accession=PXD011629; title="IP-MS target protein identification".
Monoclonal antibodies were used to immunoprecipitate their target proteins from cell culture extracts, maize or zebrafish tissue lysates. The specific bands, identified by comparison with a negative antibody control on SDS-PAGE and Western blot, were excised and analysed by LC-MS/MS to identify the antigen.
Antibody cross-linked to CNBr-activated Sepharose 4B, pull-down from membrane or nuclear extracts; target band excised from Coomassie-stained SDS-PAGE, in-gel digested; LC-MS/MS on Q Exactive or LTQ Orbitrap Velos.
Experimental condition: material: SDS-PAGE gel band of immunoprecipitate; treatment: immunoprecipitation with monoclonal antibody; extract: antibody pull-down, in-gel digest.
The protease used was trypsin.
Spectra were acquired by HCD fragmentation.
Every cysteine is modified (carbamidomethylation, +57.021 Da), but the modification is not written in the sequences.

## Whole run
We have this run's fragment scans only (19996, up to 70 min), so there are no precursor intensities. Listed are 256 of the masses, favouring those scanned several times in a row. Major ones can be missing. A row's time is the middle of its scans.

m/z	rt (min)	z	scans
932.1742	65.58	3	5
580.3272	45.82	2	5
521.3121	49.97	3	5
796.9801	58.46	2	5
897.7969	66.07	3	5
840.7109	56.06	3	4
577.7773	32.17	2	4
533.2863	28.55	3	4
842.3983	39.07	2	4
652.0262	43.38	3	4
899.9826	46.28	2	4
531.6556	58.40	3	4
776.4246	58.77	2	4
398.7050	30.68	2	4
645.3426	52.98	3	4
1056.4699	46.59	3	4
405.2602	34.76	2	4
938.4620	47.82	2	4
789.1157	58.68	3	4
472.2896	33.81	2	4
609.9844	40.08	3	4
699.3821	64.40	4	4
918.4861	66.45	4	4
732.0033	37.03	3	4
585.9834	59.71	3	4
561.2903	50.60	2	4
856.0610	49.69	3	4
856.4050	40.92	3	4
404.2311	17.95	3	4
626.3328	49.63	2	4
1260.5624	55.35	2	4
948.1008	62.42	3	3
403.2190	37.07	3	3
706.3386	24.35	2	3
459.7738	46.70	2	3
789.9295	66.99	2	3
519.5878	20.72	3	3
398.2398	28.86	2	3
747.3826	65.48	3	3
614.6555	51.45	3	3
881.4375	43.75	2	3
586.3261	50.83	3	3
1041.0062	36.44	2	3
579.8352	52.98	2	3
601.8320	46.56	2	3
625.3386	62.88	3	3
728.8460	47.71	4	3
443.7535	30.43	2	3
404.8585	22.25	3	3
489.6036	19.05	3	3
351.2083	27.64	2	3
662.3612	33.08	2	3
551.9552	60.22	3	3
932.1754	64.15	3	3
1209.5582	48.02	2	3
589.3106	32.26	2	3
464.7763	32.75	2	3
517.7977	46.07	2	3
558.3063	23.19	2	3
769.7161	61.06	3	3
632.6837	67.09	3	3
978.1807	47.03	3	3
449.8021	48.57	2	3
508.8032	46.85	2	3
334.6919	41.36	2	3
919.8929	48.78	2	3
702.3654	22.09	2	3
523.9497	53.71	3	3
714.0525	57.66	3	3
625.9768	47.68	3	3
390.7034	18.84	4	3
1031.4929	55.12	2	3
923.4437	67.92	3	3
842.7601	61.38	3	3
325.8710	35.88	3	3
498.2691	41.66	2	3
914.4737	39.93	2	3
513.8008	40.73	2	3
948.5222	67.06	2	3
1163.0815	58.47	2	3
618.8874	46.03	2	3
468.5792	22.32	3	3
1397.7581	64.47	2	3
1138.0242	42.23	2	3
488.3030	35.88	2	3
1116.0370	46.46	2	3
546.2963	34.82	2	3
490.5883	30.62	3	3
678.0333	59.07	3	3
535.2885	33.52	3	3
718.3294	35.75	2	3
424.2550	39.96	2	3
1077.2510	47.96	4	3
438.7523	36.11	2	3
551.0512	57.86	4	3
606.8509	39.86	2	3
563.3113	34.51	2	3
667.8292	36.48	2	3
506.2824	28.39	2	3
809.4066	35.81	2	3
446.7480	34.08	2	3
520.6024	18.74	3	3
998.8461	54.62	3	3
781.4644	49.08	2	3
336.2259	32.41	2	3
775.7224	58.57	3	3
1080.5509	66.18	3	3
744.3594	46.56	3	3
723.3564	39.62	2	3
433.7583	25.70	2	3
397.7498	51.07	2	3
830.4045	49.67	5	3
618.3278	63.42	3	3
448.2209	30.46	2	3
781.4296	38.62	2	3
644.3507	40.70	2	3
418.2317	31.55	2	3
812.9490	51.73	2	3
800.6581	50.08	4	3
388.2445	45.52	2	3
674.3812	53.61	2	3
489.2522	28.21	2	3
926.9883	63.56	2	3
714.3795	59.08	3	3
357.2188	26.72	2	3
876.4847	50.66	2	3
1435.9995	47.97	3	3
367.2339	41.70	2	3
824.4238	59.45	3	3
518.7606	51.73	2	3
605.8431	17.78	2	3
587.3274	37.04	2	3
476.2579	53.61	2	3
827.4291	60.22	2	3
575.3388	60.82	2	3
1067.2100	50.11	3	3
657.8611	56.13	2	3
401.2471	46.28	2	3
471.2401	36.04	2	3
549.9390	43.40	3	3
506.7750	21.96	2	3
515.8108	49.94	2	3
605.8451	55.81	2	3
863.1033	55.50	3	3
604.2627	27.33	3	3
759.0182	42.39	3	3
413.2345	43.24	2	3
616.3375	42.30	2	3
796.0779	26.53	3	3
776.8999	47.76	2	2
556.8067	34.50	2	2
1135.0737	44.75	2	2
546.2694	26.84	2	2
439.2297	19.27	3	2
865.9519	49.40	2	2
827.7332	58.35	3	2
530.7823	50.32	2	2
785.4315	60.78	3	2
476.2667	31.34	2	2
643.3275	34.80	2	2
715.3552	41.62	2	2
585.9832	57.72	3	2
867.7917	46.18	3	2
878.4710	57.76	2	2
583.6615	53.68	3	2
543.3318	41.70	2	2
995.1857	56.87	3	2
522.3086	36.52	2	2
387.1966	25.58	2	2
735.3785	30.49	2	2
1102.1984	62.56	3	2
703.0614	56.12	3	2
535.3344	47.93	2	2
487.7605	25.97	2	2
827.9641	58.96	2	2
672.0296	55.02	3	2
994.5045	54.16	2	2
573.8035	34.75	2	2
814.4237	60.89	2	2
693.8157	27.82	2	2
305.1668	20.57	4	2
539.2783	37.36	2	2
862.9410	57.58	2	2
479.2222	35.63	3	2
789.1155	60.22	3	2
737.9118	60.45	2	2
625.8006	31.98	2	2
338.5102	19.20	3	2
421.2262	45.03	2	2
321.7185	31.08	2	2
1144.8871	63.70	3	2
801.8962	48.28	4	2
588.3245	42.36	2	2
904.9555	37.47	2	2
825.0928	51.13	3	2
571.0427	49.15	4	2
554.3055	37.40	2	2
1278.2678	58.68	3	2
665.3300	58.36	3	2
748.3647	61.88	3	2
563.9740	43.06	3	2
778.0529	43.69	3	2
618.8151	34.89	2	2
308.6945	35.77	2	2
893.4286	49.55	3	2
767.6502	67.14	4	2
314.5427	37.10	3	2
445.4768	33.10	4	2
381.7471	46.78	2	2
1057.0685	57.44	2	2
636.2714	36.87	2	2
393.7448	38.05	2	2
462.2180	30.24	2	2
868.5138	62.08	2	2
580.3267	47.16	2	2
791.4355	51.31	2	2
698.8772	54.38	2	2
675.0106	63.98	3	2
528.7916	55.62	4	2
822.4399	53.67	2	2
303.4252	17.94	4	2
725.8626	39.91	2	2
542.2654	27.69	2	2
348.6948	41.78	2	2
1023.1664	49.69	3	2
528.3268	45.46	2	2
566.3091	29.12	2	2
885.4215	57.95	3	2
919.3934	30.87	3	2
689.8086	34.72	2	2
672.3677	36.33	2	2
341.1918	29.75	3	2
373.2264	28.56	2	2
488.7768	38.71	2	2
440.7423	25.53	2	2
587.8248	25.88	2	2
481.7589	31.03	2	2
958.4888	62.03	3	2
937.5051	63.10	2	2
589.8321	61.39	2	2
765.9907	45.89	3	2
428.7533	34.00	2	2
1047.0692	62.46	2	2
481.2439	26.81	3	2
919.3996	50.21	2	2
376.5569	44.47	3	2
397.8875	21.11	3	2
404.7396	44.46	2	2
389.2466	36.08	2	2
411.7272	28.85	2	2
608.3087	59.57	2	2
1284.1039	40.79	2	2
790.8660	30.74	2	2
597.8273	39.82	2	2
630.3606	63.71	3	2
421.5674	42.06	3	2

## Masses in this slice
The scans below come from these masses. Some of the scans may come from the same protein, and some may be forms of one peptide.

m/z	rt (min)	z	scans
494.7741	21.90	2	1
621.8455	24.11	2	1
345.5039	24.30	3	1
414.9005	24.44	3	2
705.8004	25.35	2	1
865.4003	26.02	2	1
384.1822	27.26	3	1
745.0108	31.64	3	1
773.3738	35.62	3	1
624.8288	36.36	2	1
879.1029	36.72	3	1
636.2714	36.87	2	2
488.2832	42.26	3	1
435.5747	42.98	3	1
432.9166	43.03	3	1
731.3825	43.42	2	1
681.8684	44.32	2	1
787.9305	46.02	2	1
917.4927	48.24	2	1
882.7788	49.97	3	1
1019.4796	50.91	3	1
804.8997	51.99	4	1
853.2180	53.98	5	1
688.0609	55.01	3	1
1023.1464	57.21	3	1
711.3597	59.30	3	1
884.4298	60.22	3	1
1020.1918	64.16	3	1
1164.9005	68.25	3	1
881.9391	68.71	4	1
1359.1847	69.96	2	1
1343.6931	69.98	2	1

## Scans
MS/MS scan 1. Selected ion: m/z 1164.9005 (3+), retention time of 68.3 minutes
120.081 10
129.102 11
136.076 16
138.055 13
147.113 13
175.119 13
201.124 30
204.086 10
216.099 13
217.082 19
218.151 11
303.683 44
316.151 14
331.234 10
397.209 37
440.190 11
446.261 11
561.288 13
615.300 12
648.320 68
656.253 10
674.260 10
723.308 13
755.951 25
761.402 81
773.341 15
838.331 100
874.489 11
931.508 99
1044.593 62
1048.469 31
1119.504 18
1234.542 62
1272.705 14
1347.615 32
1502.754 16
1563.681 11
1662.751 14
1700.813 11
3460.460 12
Best match: SGTHGPADDPLADISEVLNTDDDILGIISDDLAK [secure, 99%]
Protein: Histone-lysine N-methyltransferase 2C (KMT2C, Q8NEZ4, Homo sapiens)
Peaks accounted for: {"838.331": "b9", "931.508": "y9", "761.402": "y7", "648.320": "y6", "1044.593": "y10", "1234.542": "b13", "397.209": "internal DPLA", "1347.615": "b14", "1048.469": "b11", "201.124": "y2-17", "217.082": "internal SE", "1119.504": "b12", "1502.754": "y14", "773.341": "b16-18^2", "1272.705": "y12", "316.151": "y6-17^2", "1662.751": "b17", "561.288": "y5", "723.308": "b8", "147.113": "y1", "216.099": "internal NT", "1563.681": "b16", "446.261": "y4", "1700.813": "y16-17", "129.102": "y1-18", "874.489": "y8", "440.190": "b5", "218.151": "y2", "331.234": "y3"}

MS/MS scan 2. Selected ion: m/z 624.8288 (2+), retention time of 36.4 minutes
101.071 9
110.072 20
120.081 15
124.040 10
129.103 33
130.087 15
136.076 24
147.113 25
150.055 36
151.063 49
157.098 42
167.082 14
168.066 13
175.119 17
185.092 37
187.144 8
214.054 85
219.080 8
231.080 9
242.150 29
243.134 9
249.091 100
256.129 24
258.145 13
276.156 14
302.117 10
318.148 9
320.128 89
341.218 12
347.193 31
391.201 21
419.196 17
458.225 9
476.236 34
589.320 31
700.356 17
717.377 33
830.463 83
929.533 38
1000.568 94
Best match: TM[Oxidation]AVLQIEAEK [secure, 99%]
Protein: NADH dehydrogenase [ubiquinone] 1 beta subcomplex subunit 5, mitochondrial (NDUFB5, O43674, Homo sapiens)
Peaks accounted for: {"249.091": "b2", "1000.568": "y9", "320.128": "b3", "830.463": "y7", "929.533": "y8", "185.092": "b2-64", "476.236": "y4", "717.377": "y6", "129.103": "y1-18", "347.193": "y3", "589.320": "y5", "242.150": "internal LQ", "147.113": "y1", "256.129": "b3-64", "391.201": "a4", "419.196": "b4", "700.356": "y6-17", "130.087": "y1-17", "276.156": "y2", "258.145": "y2-18", "341.218": "internal VLQ", "302.117": "b3-18", "458.225": "y4-18", "318.148": "internal M[Oxidation]AV", "231.080": "b2-18", "101.071": "immonium Q", "243.134": "internal IE", "219.080": "internal M[Oxidation]A"}

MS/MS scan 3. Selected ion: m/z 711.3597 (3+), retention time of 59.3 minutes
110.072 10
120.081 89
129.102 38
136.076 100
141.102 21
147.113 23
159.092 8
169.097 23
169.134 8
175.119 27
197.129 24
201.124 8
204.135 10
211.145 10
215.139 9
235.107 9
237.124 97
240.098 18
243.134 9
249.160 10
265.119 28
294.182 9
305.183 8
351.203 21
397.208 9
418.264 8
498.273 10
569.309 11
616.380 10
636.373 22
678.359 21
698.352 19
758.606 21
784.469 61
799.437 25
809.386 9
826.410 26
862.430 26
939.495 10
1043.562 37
Best match: NKLEETFPAYLQEAFFGK [secure, 99%]
Protein: Histone-lysine N-methyltransferase 2C (KMT2C, Q8NEZ4, Homo sapiens)
Peaks accounted for: {"136.076": "immonium Y", "120.081": "immonium F", "129.102": "y1-18", "862.430": "b7", "826.410": "y7", "147.113": "y1", "351.203": "y3", "698.352": "y6", "569.309": "y5", "939.495": "y8", "204.135": "y2", "498.273": "y4", "809.386": "y7-17"}

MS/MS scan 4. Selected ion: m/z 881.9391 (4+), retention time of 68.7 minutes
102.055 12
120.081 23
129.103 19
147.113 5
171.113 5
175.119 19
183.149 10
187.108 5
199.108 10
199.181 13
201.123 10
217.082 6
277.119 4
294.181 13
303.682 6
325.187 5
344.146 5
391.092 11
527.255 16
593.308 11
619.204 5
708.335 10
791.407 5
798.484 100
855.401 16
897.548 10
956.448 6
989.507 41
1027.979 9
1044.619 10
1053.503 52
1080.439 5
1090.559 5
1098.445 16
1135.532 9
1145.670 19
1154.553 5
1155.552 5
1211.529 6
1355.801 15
Best match: LM[Oxidation]TPEM[Oxidation]FSEILCDDLDLNPLTFVPAIASAIR [probable, 90%]
Protein: SWI/SNF-related matrix-associated actin-dependent regulator of chromatin subfamily B member 1 (SMARCB1, Q12824, Homo sapiens)
Peaks accounted for: {"798.484": "y8", "120.081": "immonium F", "1145.670": "y11", "175.119": "y1", "1098.445": "b9", "1355.801": "y13", "102.055": "immonium E", "391.092": "internal CDD", "1044.619": "y10", "897.548": "y9", "1211.529": "b10", "1080.439": "b9-18", "344.146": "internal DDL", "325.187": "internal LNP"}

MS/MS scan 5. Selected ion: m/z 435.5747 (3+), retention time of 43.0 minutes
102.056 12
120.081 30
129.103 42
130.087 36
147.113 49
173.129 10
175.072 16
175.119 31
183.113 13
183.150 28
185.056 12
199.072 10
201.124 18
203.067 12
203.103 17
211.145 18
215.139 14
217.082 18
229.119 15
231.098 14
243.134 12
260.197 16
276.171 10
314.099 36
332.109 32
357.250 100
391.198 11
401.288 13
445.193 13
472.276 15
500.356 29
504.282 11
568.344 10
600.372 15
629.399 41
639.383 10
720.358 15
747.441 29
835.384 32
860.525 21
Best match: IDSELFKDPLK [secure, 99%]
Protein: Histone-lysine N-methyltransferase 2C (KMT2C, Q8NEZ4, Homo sapiens)
Peaks accounted for: {"357.250": "y3", "147.113": "y1", "129.103": "y1-18", "130.087": "y1-17", "314.099": "internal DSE-18", "332.109": "internal DSE", "120.081": "immonium F", "747.441": "y6", "183.150": "internal PL-28", "860.525": "y7", "217.082": "internal SE", "211.145": "internal PL", "201.124": "a2", "260.197": "y2", "175.072": "internal DS-28", "600.372": "y5", "472.276": "y4", "229.119": "b2", "215.139": "internal EL-28", "445.193": "b4", "185.056": "internal DS-18", "243.134": "internal EL", "203.067": "internal DS", "102.056": "immonium E", "504.282": "internal LFKD", "391.198": "internal FKD", "276.171": "internal FK", "199.072": "internal SE-18"}

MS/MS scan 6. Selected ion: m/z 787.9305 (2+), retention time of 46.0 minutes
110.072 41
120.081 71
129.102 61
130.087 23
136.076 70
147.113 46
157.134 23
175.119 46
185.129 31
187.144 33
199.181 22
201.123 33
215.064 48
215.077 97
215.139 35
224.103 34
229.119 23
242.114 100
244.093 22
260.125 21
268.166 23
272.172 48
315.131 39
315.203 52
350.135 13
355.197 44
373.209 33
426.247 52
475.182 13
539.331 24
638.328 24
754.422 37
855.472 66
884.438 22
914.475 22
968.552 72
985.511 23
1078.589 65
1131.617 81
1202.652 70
Best match: ASTIAYLTSQLHAAK [secure, 99%]
Protein: Coiled-coil domain-containing protein 92 (CCDC92, Q53HC0, Homo sapiens)
Peaks accounted for: {"242.114": "b3-18", "1131.617": "y10", "968.552": "y9", "1202.652": "y11", "136.076": "immonium Y", "855.472": "y8", "129.102": "y1-18", "426.247": "y4", "147.113": "y1", "355.197": "b4-18", "110.072": "immonium H", "754.422": "y7", "215.139": "internal TI", "201.123": "y2-17", "187.144": "internal TI-28", "373.209": "b4", "185.129": "internal IA", "539.331": "y5", "157.134": "internal IA-28", "130.087": "y1-17", "260.125": "b3"}

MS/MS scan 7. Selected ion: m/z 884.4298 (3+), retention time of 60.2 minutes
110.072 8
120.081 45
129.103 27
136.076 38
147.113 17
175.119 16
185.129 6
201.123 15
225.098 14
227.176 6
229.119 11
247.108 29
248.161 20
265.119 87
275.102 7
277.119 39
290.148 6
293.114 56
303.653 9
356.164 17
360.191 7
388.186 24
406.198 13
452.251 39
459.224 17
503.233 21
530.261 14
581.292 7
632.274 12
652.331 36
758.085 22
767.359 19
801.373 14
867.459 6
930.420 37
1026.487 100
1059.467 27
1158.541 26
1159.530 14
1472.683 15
Best match: EYIAAFLSHFGTGVVEYDAEGFTK [secure, 99%]
Protein: BRISC and BRCA1-A complex member 2 (BABAM2, Q9NXR7, Homo sapiens)
Peaks accounted for: {"265.119": "a2", "293.114": "b2", "120.081": "immonium F", "452.251": "y4", "136.076": "immonium Y", "930.420": "y8", "652.331": "y6", "129.103": "y1-18", "1059.467": "y9", "1158.541": "y10", "388.186": "b3-18", "248.161": "y2", "767.359": "y7", "459.224": "b4-18", "147.113": "y1", "1472.683": "y14", "201.123": "internal LS", "530.261": "b5-18", "225.098": "internal SH", "801.373": "y15-18^2", "406.198": "b3", "229.119": "internal VE", "110.072": "immonium H", "275.102": "b2-18", "581.292": "y5", "290.148": "internal AAF", "185.129": "internal IA"}

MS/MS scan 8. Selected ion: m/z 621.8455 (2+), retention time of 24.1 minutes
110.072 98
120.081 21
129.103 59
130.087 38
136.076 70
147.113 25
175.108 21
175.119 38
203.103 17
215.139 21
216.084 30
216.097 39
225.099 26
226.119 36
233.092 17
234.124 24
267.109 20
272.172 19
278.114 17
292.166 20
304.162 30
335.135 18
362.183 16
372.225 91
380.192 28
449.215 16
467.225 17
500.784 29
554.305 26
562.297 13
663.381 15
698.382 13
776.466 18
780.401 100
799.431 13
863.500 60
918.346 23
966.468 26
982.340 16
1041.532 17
Best match: LEHSLYKPQK [secure, 99%]
Protein: BRCA1-A complex subunit Abraxas 1 (ABRAXAS1, Q6UWZ7, Homo sapiens)
Peaks accounted for: {"110.072": "immonium H", "372.225": "y3", "136.076": "immonium Y", "863.500": "y7", "129.103": "y1-18", "130.087": "y1-17", "226.119": "internal PQ", "500.784": "y8^2", "380.192": "b3", "225.099": "internal HS", "147.113": "y1", "215.139": "a2", "292.166": "internal YK", "267.109": "internal EH", "776.466": "y6", "467.225": "b4", "449.215": "b4-18", "362.183": "b3-18", "663.381": "y5", "562.297": "b5-18"}
Probable co-eluting peptide: YNGEPEHIER, charge 2, m/z 622.29; its peaks: y1 175.119, b2 278.114, y2 304.162, b3 335.135, y4 554.305, y6 780.401, y8 966.468

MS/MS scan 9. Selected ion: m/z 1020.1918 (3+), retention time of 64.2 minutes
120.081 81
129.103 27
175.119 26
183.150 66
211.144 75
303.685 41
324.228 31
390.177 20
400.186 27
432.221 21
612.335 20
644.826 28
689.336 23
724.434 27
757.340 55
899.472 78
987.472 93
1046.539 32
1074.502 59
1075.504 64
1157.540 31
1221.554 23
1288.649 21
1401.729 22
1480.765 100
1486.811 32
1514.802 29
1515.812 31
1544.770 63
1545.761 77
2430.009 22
Best match: AREFGAGPLFNQILPLLM[Oxidation]SPTLEDQER [probable, 90%]
Protein: Splicing factor 3B subunit 1 (SF3B1, O75533, Homo sapiens)
Peaks accounted for: {"1480.765": "y13-64", "987.472": "y8", "120.081": "immonium F", "899.472": "b9", "1545.761": "y13 M+1", "211.144": "internal PL", "183.150": "internal PL-28", "1075.504": "y9 M+1", "1544.770": "y13", "1074.502": "y9", "1046.539": "b10", "1486.811": "a14", "1157.540": "y10-64", "324.228": "internal ILP", "1515.812": "b14 M+1", "1514.802": "b14", "644.826": "b12^2", "175.119": "y1", "1221.554": "y10", "689.336": "b7", "1401.729": "b13", "1288.649": "b12", "432.221": "y3", "390.177": "internal FNQ"}

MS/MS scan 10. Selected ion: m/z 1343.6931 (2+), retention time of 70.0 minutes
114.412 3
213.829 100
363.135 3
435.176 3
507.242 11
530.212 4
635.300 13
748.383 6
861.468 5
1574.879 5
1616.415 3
Best match: RWQ[Deamidated]YLLM[Oxidation]AAEPYETIAFKVPSR [outside chance, 30%]
Protein: Splicing factor 3A subunit 2 (SF3A2, Q15428, Homo sapiens), if the peptide is right
Peaks accounted for: {"635.300": "b4", "748.383": "b5", "861.468": "b6"}

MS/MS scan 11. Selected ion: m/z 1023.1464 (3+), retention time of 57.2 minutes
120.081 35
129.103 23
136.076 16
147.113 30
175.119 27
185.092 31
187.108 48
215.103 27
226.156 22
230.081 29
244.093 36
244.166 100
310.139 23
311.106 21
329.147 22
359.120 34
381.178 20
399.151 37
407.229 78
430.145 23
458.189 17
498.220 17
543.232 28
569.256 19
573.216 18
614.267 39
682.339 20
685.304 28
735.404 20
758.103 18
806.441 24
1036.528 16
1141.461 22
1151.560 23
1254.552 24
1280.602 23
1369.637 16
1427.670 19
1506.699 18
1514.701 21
Best match: DVNEDPGEDVALLSVSFEDTEATQVYPK [secure, 99%]
Protein: BRISC and BRCA1-A complex member 2 (BABAM2, Q9NXR7, Homo sapiens)
Peaks accounted for: {"244.166": "y2", "407.229": "y3", "187.108": "a2", "399.151": "internal EDPG", "244.093": "internal NE", "120.081": "immonium F", "359.120": "internal NED", "147.113": "y1", "215.103": "b2", "1254.552": "b12", "806.441": "y7", "1280.602": "y11", "1151.560": "y10", "129.103": "y1-18", "1141.461": "b11", "226.156": "y2-18", "329.147": "b3", "1514.701": "y13", "735.404": "y6", "569.256": "internal PGEDVA", "1427.670": "y12", "573.216": "b5", "458.189": "b4", "498.220": "internal PGEDV", "136.076": "immonium Y", "1036.528": "y9"}

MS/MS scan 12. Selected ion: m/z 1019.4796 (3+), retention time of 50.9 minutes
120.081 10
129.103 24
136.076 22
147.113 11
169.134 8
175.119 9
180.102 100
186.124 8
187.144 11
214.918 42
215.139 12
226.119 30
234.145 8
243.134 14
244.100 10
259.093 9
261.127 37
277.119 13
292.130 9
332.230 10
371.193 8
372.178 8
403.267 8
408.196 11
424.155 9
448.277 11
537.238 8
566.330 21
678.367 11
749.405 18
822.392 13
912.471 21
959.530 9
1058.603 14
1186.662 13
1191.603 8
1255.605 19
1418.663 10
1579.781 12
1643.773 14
Best match: LM[Oxidation]FEYQTLLEEPQYGENM[Oxidation]EIYAGKK [probable, 90%]
Protein: BRISC and BRCA1-A complex member 2 (BABAM2, Q9NXR7, Homo sapiens)
Peaks accounted for: {"261.127": "b2", "129.103": "y1-18", "136.076": "immonium Y", "566.330": "y5", "1255.605": "y11", "1643.773": "y14", "822.392": "y14^2", "1579.781": "y14-64", "408.196": "b3", "147.113": "y1", "332.230": "y3", "1418.663": "y12", "120.081": "immonium F", "424.155": "internal M[Oxidation]FE", "292.130": "internal YAG", "1191.603": "y11-64", "537.238": "b4", "372.178": "internal LEE", "403.267": "y4"}

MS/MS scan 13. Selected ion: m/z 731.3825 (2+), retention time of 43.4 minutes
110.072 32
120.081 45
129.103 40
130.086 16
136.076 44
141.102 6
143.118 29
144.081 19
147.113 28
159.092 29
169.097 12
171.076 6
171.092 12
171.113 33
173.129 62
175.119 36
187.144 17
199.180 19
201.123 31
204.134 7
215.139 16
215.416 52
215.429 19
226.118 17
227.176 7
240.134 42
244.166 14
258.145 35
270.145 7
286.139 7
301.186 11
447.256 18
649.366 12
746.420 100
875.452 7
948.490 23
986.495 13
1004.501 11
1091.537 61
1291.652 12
Best match: AVSIST[Formyl]EPPTYLR [probable, 85%]
Protein: SWI/SNF-related matrix-associated actin-dependent regulator of chromatin subfamily B member 1 (SMARCB1, Q12824, Homo sapiens)
Peaks accounted for: {"746.420": "y6", "173.129": "internal SI-28", "1091.537": "y9", "136.076": "immonium Y", "240.134": "b3-18", "175.119": "y1", "258.145": "b3", "171.113": "b2", "201.123": "internal SI", "143.118": "a2", "986.495": "y8-18", "649.366": "y5", "1291.652": "y11", "1004.501": "y8"}

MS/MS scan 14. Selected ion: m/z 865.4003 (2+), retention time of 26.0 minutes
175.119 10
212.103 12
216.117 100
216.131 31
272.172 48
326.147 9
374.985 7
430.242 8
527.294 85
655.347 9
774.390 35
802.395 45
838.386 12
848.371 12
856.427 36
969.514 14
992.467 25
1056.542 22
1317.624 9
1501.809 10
Best match: NSPNNM[Oxidation]SLSNQPGTPR [secure, 99%]
Protein: Single-stranded DNA-binding protein 2 (SSBP2, P81877, Homo sapiens)
Peaks accounted for: {"527.294": "y5", "272.172": "y2", "856.427": "y8", "1056.542": "y10", "969.514": "y9", "212.103": "internal PN", "175.119": "y1", "655.347": "y6", "326.147": "internal PNN", "1317.624": "y12", "430.242": "y4"}

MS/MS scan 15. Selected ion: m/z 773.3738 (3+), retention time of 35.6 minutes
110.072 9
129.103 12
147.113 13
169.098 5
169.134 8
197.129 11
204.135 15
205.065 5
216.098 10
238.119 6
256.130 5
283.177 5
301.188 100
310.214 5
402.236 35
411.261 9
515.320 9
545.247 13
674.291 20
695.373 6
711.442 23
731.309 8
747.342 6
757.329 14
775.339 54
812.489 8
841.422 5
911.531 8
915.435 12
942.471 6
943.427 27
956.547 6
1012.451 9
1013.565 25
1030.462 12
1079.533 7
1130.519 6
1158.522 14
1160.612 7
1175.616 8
Best match: SRWDETPASQM[Oxidation]GGSTPVLTPGK [secure, 99%]
Protein: Splicing factor 3B subunit 1 (SF3B1, O75533, Homo sapiens)
Peaks accounted for: {"301.188": "y3", "775.339": "b6", "402.236": "y4", "943.427": "b8", "1013.565": "y11", "711.442": "y7", "674.291": "b5", "204.135": "y2", "757.329": "b6-18", "1158.522": "b10", "147.113": "y1", "545.247": "b4", "1030.462": "b9", "129.103": "y1-18", "915.435": "a8", "197.129": "internal PV", "216.098": "internal SQ", "411.261": "internal TPVL", "1012.451": "b9-18", "515.320": "y5", "812.489": "y8", "169.134": "internal PV-28", "956.547": "y10", "747.342": "a6", "1130.519": "a10", "238.119": "internal PAS-18", "169.098": "internal PA", "256.130": "internal PAS", "310.214": "internal PVL", "205.065": "internal M[Oxidation]G", "283.177": "y3-18"}

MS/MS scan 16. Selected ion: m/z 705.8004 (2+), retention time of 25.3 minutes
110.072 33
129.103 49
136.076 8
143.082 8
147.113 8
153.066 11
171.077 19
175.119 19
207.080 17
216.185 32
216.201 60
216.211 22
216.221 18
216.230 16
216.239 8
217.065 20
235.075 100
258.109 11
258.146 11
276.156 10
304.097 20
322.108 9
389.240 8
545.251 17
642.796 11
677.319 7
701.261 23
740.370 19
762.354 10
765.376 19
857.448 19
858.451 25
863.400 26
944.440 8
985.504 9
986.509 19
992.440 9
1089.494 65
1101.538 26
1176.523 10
Best match: M[Oxidation]SSPETDEEIEK [secure, 99%]
Protein: BRCA1-A complex subunit Abraxas 1 (ABRAXAS1, Q6UWZ7, Homo sapiens)
Peaks accounted for: {"235.075": "b2", "1089.494": "y9", "129.103": "y1-18", "863.400": "y7", "701.261": "internal PETDEE", "217.065": "b2-18", "304.097": "b3-18", "171.077": "b2-64", "207.080": "a2", "545.251": "y9^2", "258.109": "b3-64", "258.146": "y2-18", "1176.523": "y10", "762.354": "y6", "276.156": "y2", "322.108": "b3", "992.440": "y8", "147.113": "y1", "389.240": "y3"}

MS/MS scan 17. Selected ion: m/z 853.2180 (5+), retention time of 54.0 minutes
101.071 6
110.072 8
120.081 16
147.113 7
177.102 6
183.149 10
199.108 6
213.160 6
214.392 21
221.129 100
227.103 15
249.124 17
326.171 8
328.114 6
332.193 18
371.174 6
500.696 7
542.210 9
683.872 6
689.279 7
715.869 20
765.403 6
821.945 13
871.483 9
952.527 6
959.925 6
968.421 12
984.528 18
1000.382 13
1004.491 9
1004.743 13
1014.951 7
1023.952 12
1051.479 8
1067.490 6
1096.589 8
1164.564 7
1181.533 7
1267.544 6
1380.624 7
Best match: TFPLCFDDHDPAVIHENASQPEVLVPIRLDM[Oxidation]EIDGQK [uncertain, 60%]
Protein: SWI/SNF-related matrix-associated actin-dependent regulator of chromatin subfamily B member 1 (SMARCB1, Q12824, Homo sapiens), if the peptide is right
Peaks accounted for: {"221.129": "a2", "715.869": "y12^2", "984.528": "y17^2", "332.193": "y3", "249.124": "b2", "120.081": "immonium F", "227.103": "internal PE", "821.945": "y14^2", "871.483": "y15^2", "326.171": "internal PEV", "110.072": "immonium H", "147.113": "y1", "765.403": "y13^2", "199.108": "internal PE-28", "952.527": "y17-64^2", "371.174": "internal PLC", "683.872": "y12-64^2", "101.071": "immonium Q", "213.160": "internal VI"}

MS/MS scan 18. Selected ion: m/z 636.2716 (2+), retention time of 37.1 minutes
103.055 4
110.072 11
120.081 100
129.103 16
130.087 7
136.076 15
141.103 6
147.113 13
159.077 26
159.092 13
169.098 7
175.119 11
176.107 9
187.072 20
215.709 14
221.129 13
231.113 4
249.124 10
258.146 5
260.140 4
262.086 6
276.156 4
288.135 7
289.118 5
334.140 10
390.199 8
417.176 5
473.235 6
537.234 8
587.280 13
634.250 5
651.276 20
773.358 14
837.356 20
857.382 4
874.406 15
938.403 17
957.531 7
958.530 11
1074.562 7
Best match: DAFTWNM[Oxidation]NEK [secure, 99%]
Protein: SWI/SNF-related matrix-associated actin-dependent regulator of chromatin subfamily B member 1 (SMARCB1, Q12824, Homo sapiens) (or a close relative)
Peaks accounted for: {"120.081": "immonium F", "159.077": "a2", "837.356": "y6", "651.276": "y5", "187.072": "b2", "938.403": "y7", "129.103": "y1-18", "874.406": "y7-64", "773.358": "y6-64", "587.280": "y5-64", "221.129": "internal FT-28", "147.113": "y1", "159.092": "immonium W", "334.140": "b3", "249.124": "internal FT", "537.234": "y4", "390.199": "y3", "130.087": "y1-17", "288.135": "internal TW", "473.235": "y4-64", "262.086": "internal NM[Oxidation]", "258.146": "y2-18", "417.176": "b4-18", "634.250": "y5-17", "260.140": "internal TW-28", "231.113": "internal FT-18", "276.156": "y2"}

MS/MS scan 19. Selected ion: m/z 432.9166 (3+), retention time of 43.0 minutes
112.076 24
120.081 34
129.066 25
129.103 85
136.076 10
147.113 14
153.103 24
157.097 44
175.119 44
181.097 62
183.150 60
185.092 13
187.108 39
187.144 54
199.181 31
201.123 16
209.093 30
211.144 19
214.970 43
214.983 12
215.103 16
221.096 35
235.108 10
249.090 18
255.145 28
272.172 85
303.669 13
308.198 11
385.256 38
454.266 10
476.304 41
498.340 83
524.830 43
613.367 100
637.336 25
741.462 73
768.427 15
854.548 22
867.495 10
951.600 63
Best match: M[Oxidation]TPPIKDLLPR [secure, 99%]
Protein: Splicing factor 3B subunit 1 (SF3B1, O75533, Homo sapiens)
Peaks accounted for: {"613.367": "y5", "272.172": "y2", "498.340": "y4", "741.462": "y6", "951.600": "y8", "183.150": "internal PI-28", "175.119": "y1", "524.830": "y9^2", "476.304": "y8^2", "385.256": "y3", "221.096": "a2", "255.145": "y2-17", "854.548": "y7", "211.144": "internal PI", "249.090": "b2", "185.092": "b2-64", "308.198": "internal PPI", "454.266": "internal PIKD"}

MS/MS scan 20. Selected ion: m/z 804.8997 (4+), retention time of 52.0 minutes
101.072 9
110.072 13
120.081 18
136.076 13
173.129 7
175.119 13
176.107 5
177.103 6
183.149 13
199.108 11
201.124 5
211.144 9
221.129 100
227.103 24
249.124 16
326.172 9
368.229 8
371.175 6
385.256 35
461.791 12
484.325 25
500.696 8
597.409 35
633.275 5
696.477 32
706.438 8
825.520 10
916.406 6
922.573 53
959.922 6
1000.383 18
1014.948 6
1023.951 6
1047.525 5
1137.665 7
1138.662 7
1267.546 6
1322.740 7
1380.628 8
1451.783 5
Best match: TFPLCFDDHDPAVIHENASQPEVLVPIR [probable, 90%]
Protein: SWI/SNF-related matrix-associated actin-dependent regulator of chromatin subfamily B member 1 (SMARCB1, Q12824, Homo sapiens)
Peaks accounted for: {"221.129": "a2", "922.573": "y8", "385.256": "y3", "597.409": "y5", "696.477": "y6", "484.325": "y4", "227.103": "internal PE", "120.081": "immonium F", "249.124": "b2", "183.149": "internal PL-28", "175.119": "y1", "110.072": "immonium H", "461.791": "y8^2", "199.108": "internal PE-28", "825.520": "y7", "101.072": "immonium Q", "326.172": "internal PEV", "211.144": "internal PL", "368.229": "y3-17", "1138.662": "y10 M+1", "1322.740": "y12", "1137.665": "y10", "371.175": "internal PLC", "1451.783": "y13", "633.275": "internal PLCFD"}

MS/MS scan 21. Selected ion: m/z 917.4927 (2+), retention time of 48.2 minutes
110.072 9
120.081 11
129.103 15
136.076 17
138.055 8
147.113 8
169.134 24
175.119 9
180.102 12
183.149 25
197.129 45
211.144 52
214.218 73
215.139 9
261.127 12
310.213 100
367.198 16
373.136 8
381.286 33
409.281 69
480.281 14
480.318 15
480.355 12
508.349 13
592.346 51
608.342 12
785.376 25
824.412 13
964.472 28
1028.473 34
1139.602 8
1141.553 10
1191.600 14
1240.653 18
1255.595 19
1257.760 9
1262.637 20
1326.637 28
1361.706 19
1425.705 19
Best match: VPLVVANLGM[Oxidation]SEQLGYK [secure, 99%]
Protein: BRCA1-A complex subunit Abraxas 1 (ABRAXAS1, Q6UWZ7, Homo sapiens)
Peaks accounted for: {"310.213": "b3", "409.281": "b4", "211.144": "internal PL", "197.129": "b2", "1028.473": "y9", "381.286": "a4", "964.472": "y9-64", "1326.637": "y12", "183.149": "internal PL-28", "169.134": "a2", "1262.637": "y12-64", "1425.705": "y13", "1255.595": "y11", "1361.706": "y13-64", "136.076": "immonium Y", "367.198": "y3", "480.318": "internal PLVVA", "129.103": "y1-18", "1191.600": "y11-64", "480.281": "y4", "508.349": "b5", "824.412": "y7", "480.355": "a5", "608.342": "y5", "1141.553": "y10", "147.113": "y1"}

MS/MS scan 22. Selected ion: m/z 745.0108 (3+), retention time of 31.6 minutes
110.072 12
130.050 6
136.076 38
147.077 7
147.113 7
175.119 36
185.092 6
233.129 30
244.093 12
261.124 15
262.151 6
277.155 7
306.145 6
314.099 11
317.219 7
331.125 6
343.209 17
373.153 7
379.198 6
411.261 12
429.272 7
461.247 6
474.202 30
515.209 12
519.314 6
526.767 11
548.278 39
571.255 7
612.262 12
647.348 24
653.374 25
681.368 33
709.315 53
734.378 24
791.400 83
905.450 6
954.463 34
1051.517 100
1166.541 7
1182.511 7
Best match: TPM[Oxidation]QPPPSSQDPYGSVSQASR [secure, 99%]
Protein: Histone-lysine N-methyltransferase 2C (KMT2C, Q8NEZ4, Homo sapiens)
Peaks accounted for: {"1051.517": "y10", "791.400": "y8", "548.278": "y5", "136.076": "immonium Y", "175.119": "y1", "954.463": "y9", "233.129": "internal PY-28", "474.202": "b4", "647.348": "y6", "734.378": "y7", "261.124": "internal PY", "244.093": "internal QD", "612.262": "internal PPSSQD", "515.209": "internal PSSQD", "1182.511": "b11", "571.255": "b5", "373.153": "internal PM[Oxidation]Q", "1166.541": "y11", "185.092": "internal PS", "379.198": "internal PPPS", "331.125": "internal SQD", "262.151": "y2", "461.247": "y4"}

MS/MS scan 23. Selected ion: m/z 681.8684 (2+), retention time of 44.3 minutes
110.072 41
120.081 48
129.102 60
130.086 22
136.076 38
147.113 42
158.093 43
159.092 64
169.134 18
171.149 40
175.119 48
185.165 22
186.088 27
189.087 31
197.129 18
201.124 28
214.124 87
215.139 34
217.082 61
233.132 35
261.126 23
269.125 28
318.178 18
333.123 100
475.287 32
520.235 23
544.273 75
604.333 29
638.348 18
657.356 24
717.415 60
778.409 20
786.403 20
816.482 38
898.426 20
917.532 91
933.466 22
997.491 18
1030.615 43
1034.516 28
Best match: NAM[Oxidation]ITVLENTIK [secure, 99%]
Protein: Coiled-coil domain-containing protein 92 (CCDC92, Q53HC0, Homo sapiens)
Peaks accounted for: {"333.123": "b3", "917.532": "y8", "717.415": "y6", "129.102": "y1-18", "1030.615": "y9", "158.093": "a2", "147.113": "y1", "816.482": "y7", "475.287": "y4", "604.333": "y5", "269.125": "b3-64", "186.088": "b2", "130.086": "y1-17"}

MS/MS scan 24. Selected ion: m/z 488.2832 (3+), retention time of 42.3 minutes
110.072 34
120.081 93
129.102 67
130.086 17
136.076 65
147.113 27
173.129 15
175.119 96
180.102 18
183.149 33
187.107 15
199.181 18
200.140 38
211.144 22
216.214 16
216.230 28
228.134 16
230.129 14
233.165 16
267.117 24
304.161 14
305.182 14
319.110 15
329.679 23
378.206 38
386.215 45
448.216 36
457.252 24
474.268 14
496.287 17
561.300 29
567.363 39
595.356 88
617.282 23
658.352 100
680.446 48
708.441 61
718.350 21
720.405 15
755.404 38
Best match: ERPLVIPPIASDR [secure, 99%]
Protein: Coiled-coil domain-containing protein 92 (CCDC92, Q53HC0, Homo sapiens)
Peaks accounted for: {"658.352": "y6", "175.119": "y1", "595.356": "b5", "708.441": "b6", "680.446": "a6", "567.363": "a5", "378.206": "y7^2", "755.404": "y7", "448.216": "y4", "561.300": "y5", "329.679": "y6^2", "496.287": "b4"}

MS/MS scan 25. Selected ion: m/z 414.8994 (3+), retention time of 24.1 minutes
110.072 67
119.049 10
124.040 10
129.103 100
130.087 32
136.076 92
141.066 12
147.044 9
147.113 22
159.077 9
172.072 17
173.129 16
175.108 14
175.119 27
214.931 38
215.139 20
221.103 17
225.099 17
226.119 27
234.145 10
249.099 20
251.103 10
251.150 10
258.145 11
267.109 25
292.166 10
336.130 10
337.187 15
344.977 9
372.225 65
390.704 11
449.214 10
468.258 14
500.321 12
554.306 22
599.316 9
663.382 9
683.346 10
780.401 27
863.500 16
Same neutral mass as scan 8, at another charge and at about the same time. The peaks in common include scan 8's y1, y3, y5 and y7.
Best match: LEHSLYKPQK [secure, 99%]
Protein: BRCA1-A complex subunit Abraxas 1 (ABRAXAS1, Q6UWZ7, Homo sapiens)
Peaks accounted for: {"129.103": "y1-18", "136.076": "immonium Y", "110.072": "immonium H", "372.225": "y3", "130.087": "y1-17", "147.113": "y1", "215.139": "a2", "863.500": "y7", "500.321": "y4", "258.145": "y2-17", "449.214": "b4-18", "663.382": "y5"}

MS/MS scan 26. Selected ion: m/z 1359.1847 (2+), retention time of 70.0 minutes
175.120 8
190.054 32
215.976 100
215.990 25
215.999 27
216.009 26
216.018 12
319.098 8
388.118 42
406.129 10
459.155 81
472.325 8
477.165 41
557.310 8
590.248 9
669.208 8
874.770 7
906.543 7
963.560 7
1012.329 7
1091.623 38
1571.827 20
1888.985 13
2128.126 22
Best match: not identified

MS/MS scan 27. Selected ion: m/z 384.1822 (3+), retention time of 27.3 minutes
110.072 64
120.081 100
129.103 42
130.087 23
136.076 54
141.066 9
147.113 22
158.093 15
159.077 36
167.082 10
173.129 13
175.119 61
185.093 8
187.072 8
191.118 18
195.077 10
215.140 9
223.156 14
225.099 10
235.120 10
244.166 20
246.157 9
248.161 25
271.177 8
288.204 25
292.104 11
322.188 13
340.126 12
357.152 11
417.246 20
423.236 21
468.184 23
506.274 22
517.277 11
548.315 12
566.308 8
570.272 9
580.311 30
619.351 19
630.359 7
Best match: HSDQIM[Oxidation]TFR [secure, 99%]
Protein: BRCA1-A complex subunit Abraxas 1 (ABRAXAS1, Q6UWZ7, Homo sapiens)
Peaks accounted for: {"120.081": "immonium F", "110.072": "immonium H", "175.119": "y1", "468.184": "b4", "506.274": "y4-64", "423.236": "y3", "158.093": "y1-17", "322.188": "y2", "340.126": "b3", "225.099": "b2", "570.272": "y4"}

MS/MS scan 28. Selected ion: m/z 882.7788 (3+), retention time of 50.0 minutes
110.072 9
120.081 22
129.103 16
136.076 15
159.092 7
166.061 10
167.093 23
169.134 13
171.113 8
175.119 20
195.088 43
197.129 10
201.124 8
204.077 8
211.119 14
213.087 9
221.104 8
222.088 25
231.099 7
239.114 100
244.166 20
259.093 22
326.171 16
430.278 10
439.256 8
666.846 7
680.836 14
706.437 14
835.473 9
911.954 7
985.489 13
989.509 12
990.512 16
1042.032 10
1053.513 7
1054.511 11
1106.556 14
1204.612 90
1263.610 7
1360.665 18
Best match: THPVEIFYTPEPERDYLEAAIR [probable, 90%]
Protein: ATP-dependent RNA helicase DHX15 (DHX15, O43143, Homo sapiens)
Peaks accounted for: {"239.114": "b2", "1204.612": "y20^2", "120.081": "immonium F", "175.119": "y1", "326.171": "internal PVE", "136.076": "immonium Y", "1106.556": "y18^2", "211.119": "a2", "169.134": "internal PV-28", "985.489": "y16^2", "1042.032": "y17^2", "197.129": "internal PV", "430.278": "y4", "110.072": "immonium H", "835.473": "y7", "439.256": "internal PVEI", "221.104": "b2-18", "666.846": "y11^2", "911.954": "y15^2"}

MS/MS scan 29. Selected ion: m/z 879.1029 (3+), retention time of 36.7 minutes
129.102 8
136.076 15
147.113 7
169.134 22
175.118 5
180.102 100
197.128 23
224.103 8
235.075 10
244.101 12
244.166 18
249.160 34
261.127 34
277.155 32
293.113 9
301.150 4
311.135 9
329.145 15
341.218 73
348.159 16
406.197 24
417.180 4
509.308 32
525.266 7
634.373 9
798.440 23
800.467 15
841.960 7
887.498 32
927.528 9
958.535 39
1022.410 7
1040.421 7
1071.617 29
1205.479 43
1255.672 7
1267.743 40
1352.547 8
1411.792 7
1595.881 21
Best match: LM[Oxidation]SSSGTSDASPSGSPVLASYKPAPPK [secure, 99%]
Protein: Coiled-coil domain-containing protein 92 (CCDC92, Q53HC0, Homo sapiens)
Peaks accounted for: {"341.218": "y3", "1267.743": "y12", "958.535": "y9", "261.127": "b2", "509.308": "y5", "887.498": "y8", "1071.617": "y10", "798.440": "y16^2", "197.128": "b2-64", "1595.881": "y16", "244.166": "y2", "348.159": "b3", "329.145": "internal SPSG", "136.076": "immonium Y", "800.467": "y7", "235.075": "internal M[Oxidation]S", "634.373": "y12^2", "129.102": "y1-18", "1022.410": "b11-18", "1040.421": "b11", "841.960": "y17^2", "147.113": "y1", "525.266": "internal PSGSPV", "1411.792": "y14", "417.180": "b4-18"}

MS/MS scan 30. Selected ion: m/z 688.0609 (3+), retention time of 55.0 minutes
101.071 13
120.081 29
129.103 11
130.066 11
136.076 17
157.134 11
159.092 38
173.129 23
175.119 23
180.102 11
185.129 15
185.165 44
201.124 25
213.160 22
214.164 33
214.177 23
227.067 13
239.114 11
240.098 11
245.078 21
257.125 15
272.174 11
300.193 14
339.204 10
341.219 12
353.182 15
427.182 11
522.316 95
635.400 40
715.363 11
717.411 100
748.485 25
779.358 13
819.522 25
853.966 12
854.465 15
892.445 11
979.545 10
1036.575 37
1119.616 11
Best match: IVQQIAILM[Oxidation]GCAILPHLR [secure, 99%]
Protein: Splicing factor 3B subunit 1 (SF3B1, O75533, Homo sapiens)
Peaks accounted for: {"522.316": "y4", "185.165": "a2", "635.400": "y5", "1036.575": "y9", "748.485": "y6", "819.522": "y7", "175.119": "y1", "213.160": "b2", "101.071": "immonium Q", "341.219": "b3", "1119.616": "y10-64", "979.545": "y8"}

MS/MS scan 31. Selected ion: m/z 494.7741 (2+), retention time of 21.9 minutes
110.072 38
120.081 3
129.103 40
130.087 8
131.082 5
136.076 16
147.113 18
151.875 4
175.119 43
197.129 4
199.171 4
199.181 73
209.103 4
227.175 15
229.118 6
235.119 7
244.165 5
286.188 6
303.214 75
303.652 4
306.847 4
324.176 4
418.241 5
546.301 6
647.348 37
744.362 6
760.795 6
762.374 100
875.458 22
Best match: LLDTQDKR [secure, 99%]
Protein: BRCA1-A complex subunit Abraxas 1 (ABRAXAS1, Q6UWZ7, Homo sapiens)
Peaks accounted for: {"762.374": "y6", "303.214": "y2", "199.181": "a2", "175.119": "y1", "647.348": "y5", "875.458": "y7", "227.175": "b2", "229.118": "internal LD", "286.188": "y2-17", "744.362": "y6-18", "546.301": "y4", "418.241": "y3", "324.176": "y5^2"}

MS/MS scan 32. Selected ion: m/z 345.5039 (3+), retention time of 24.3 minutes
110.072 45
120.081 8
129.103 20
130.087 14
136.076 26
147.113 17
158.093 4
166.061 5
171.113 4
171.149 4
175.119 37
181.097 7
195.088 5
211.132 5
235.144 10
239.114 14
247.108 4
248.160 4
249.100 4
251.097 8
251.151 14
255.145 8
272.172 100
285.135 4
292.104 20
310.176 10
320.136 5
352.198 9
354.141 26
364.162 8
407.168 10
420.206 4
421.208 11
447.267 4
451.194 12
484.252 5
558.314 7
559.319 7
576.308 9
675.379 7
Best match: IHTPM[Oxidation]EYK [secure, 99%]
Protein: Isocitrate dehydrogenase [NAD] subunit beta, mitochondrial (IDH3B, O43837, Homo sapiens)
Peaks accounted for: {"110.072": "immonium H", "136.076": "immonium Y", "129.103": "y1-18", "147.113": "y1", "130.087": "y1-17", "251.151": "b2", "421.208": "y3-18", "310.176": "y2", "352.198": "b3"}

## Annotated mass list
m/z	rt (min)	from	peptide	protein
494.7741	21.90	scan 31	LLDTQDKR	ABRAXAS1
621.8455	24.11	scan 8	LEHSLYKPQK	ABRAXAS1
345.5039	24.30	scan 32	IHTPM[Oxidation]EYK	IDH3B
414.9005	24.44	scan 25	LEHSLYKPQK	ABRAXAS1
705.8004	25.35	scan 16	M[Oxidation]SSPETDEEIEK	ABRAXAS1
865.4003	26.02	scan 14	NSPNNM[Oxidation]SLSNQPGTPR	SSBP2
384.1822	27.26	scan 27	HSDQIM[Oxidation]TFR	ABRAXAS1
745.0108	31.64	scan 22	TPM[Oxidation]QPPPSSQDPYGSVSQASR	KMT2C
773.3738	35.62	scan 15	SRWDETPASQM[Oxidation]GGSTPVLTPGK	SF3B1
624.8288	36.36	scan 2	TM[Oxidation]AVLQIEAEK	NDUFB5
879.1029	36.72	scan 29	LM[Oxidation]SSSGTSDASPSGSPVLASYKPAPPK	CCDC92
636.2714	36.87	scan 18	DAFTWNM[Oxidation]NEK	SMARCB1 (or a close relative)
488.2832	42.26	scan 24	ERPLVIPPIASDR	CCDC92
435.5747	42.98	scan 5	IDSELFKDPLK	KMT2C
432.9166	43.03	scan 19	M[Oxidation]TPPIKDLLPR	SF3B1
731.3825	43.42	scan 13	AVSIST[Formyl]EPPTYLR	SMARCB1
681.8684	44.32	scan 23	NAM[Oxidation]ITVLENTIK	CCDC92
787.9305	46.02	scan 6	ASTIAYLTSQLHAAK	CCDC92
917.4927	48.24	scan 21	VPLVVANLGM[Oxidation]SEQLGYK	ABRAXAS1
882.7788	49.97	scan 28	THPVEIFYTPEPERDYLEAAIR	DHX15
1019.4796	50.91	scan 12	LM[Oxidation]FEYQTLLEEPQYGENM[Oxidation]EIYAGKK	BABAM2
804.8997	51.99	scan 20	TFPLCFDDHDPAVIHENASQPEVLVPIR	SMARCB1
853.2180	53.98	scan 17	TFPLCFDDHDPAVIHENASQPEVLVPIRLDM[Oxidation]EIDGQK (uncertain)	SMARCB1, if the peptide is right
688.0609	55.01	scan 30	IVQQIAILM[Oxidation]GCAILPHLR	SF3B1
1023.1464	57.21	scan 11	DVNEDPGEDVALLSVSFEDTEATQVYPK	BABAM2
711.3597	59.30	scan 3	NKLEETFPAYLQEAFFGK	KMT2C
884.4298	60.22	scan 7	EYIAAFLSHFGTGVVEYDAEGFTK	BABAM2
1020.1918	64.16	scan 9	AREFGAGPLFNQILPLLM[Oxidation]SPTLEDQER	SF3B1
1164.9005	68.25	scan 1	SGTHGPADDPLADISEVLNTDDDILGIISDDLAK	KMT2C
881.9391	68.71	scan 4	LM[Oxidation]TPEM[Oxidation]FSEILCDDLDLNPLTFVPAIASAIR	SMARCB1
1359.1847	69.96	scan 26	unknown	-
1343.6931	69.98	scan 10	RWQ[Deamidated]YLLM[Oxidation]AAEPYETIAFKVPSR (only a guess)	SF3A2, if the peptide is right

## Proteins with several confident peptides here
- Scans 1, 3, 5 and 22: 4 peptides of Histone-lysine N-methyltransferase 2C (KMT2C, Q8NEZ4, Homo sapiens). These scans cover residues 1353-1370, 1421-1454, 1731-1741 and 2045-2065 of its 4911 residues.
- Scans 4, 13, 18 and 20: 4 peptides of SWI/SNF-related matrix-associated actin-dependent regulator of chromatin subfamily B member 1 (SMARCB1, Q12824, Homo sapiens). These scans cover residues 109-121, 163-190 and 202-242 of its 385 residues. 1 of the peptides could also come from a close relative. Scan 17 may belong here too.
- Scans 6, 23, 24 and 29: 4 peptides of Coiled-coil domain-containing protein 92 (CCDC92, Q53HC0, Homo sapiens). These scans cover residues 113-124, 152-166, 169-195 and 260-272 of its 331 residues.
- Scans 7, 11 and 12: 3 peptides of BRISC and BRCA1-A complex member 2 (BABAM2, Q9NXR7, Homo sapiens). These scans cover residues 138-162, 191-218 and 273-296 of its 383 residues.
- Scans 8, 16, 21, 25, 27 and 31: 5 peptides of BRCA1-A complex subunit Abraxas 1 (ABRAXAS1, Q6UWZ7, Homo sapiens). These scans cover residues 105-113, 149-158, 164-180, 362-369 and 385-396 of its 409 residues.
- Scans 9, 15, 19 and 30: 4 peptides of Splicing factor 3B subunit 1 (SF3B1, O75533, Homo sapiens). These scans cover residues 336-357, 523-549, 667-684 and 1009-1019 of its 1304 residues.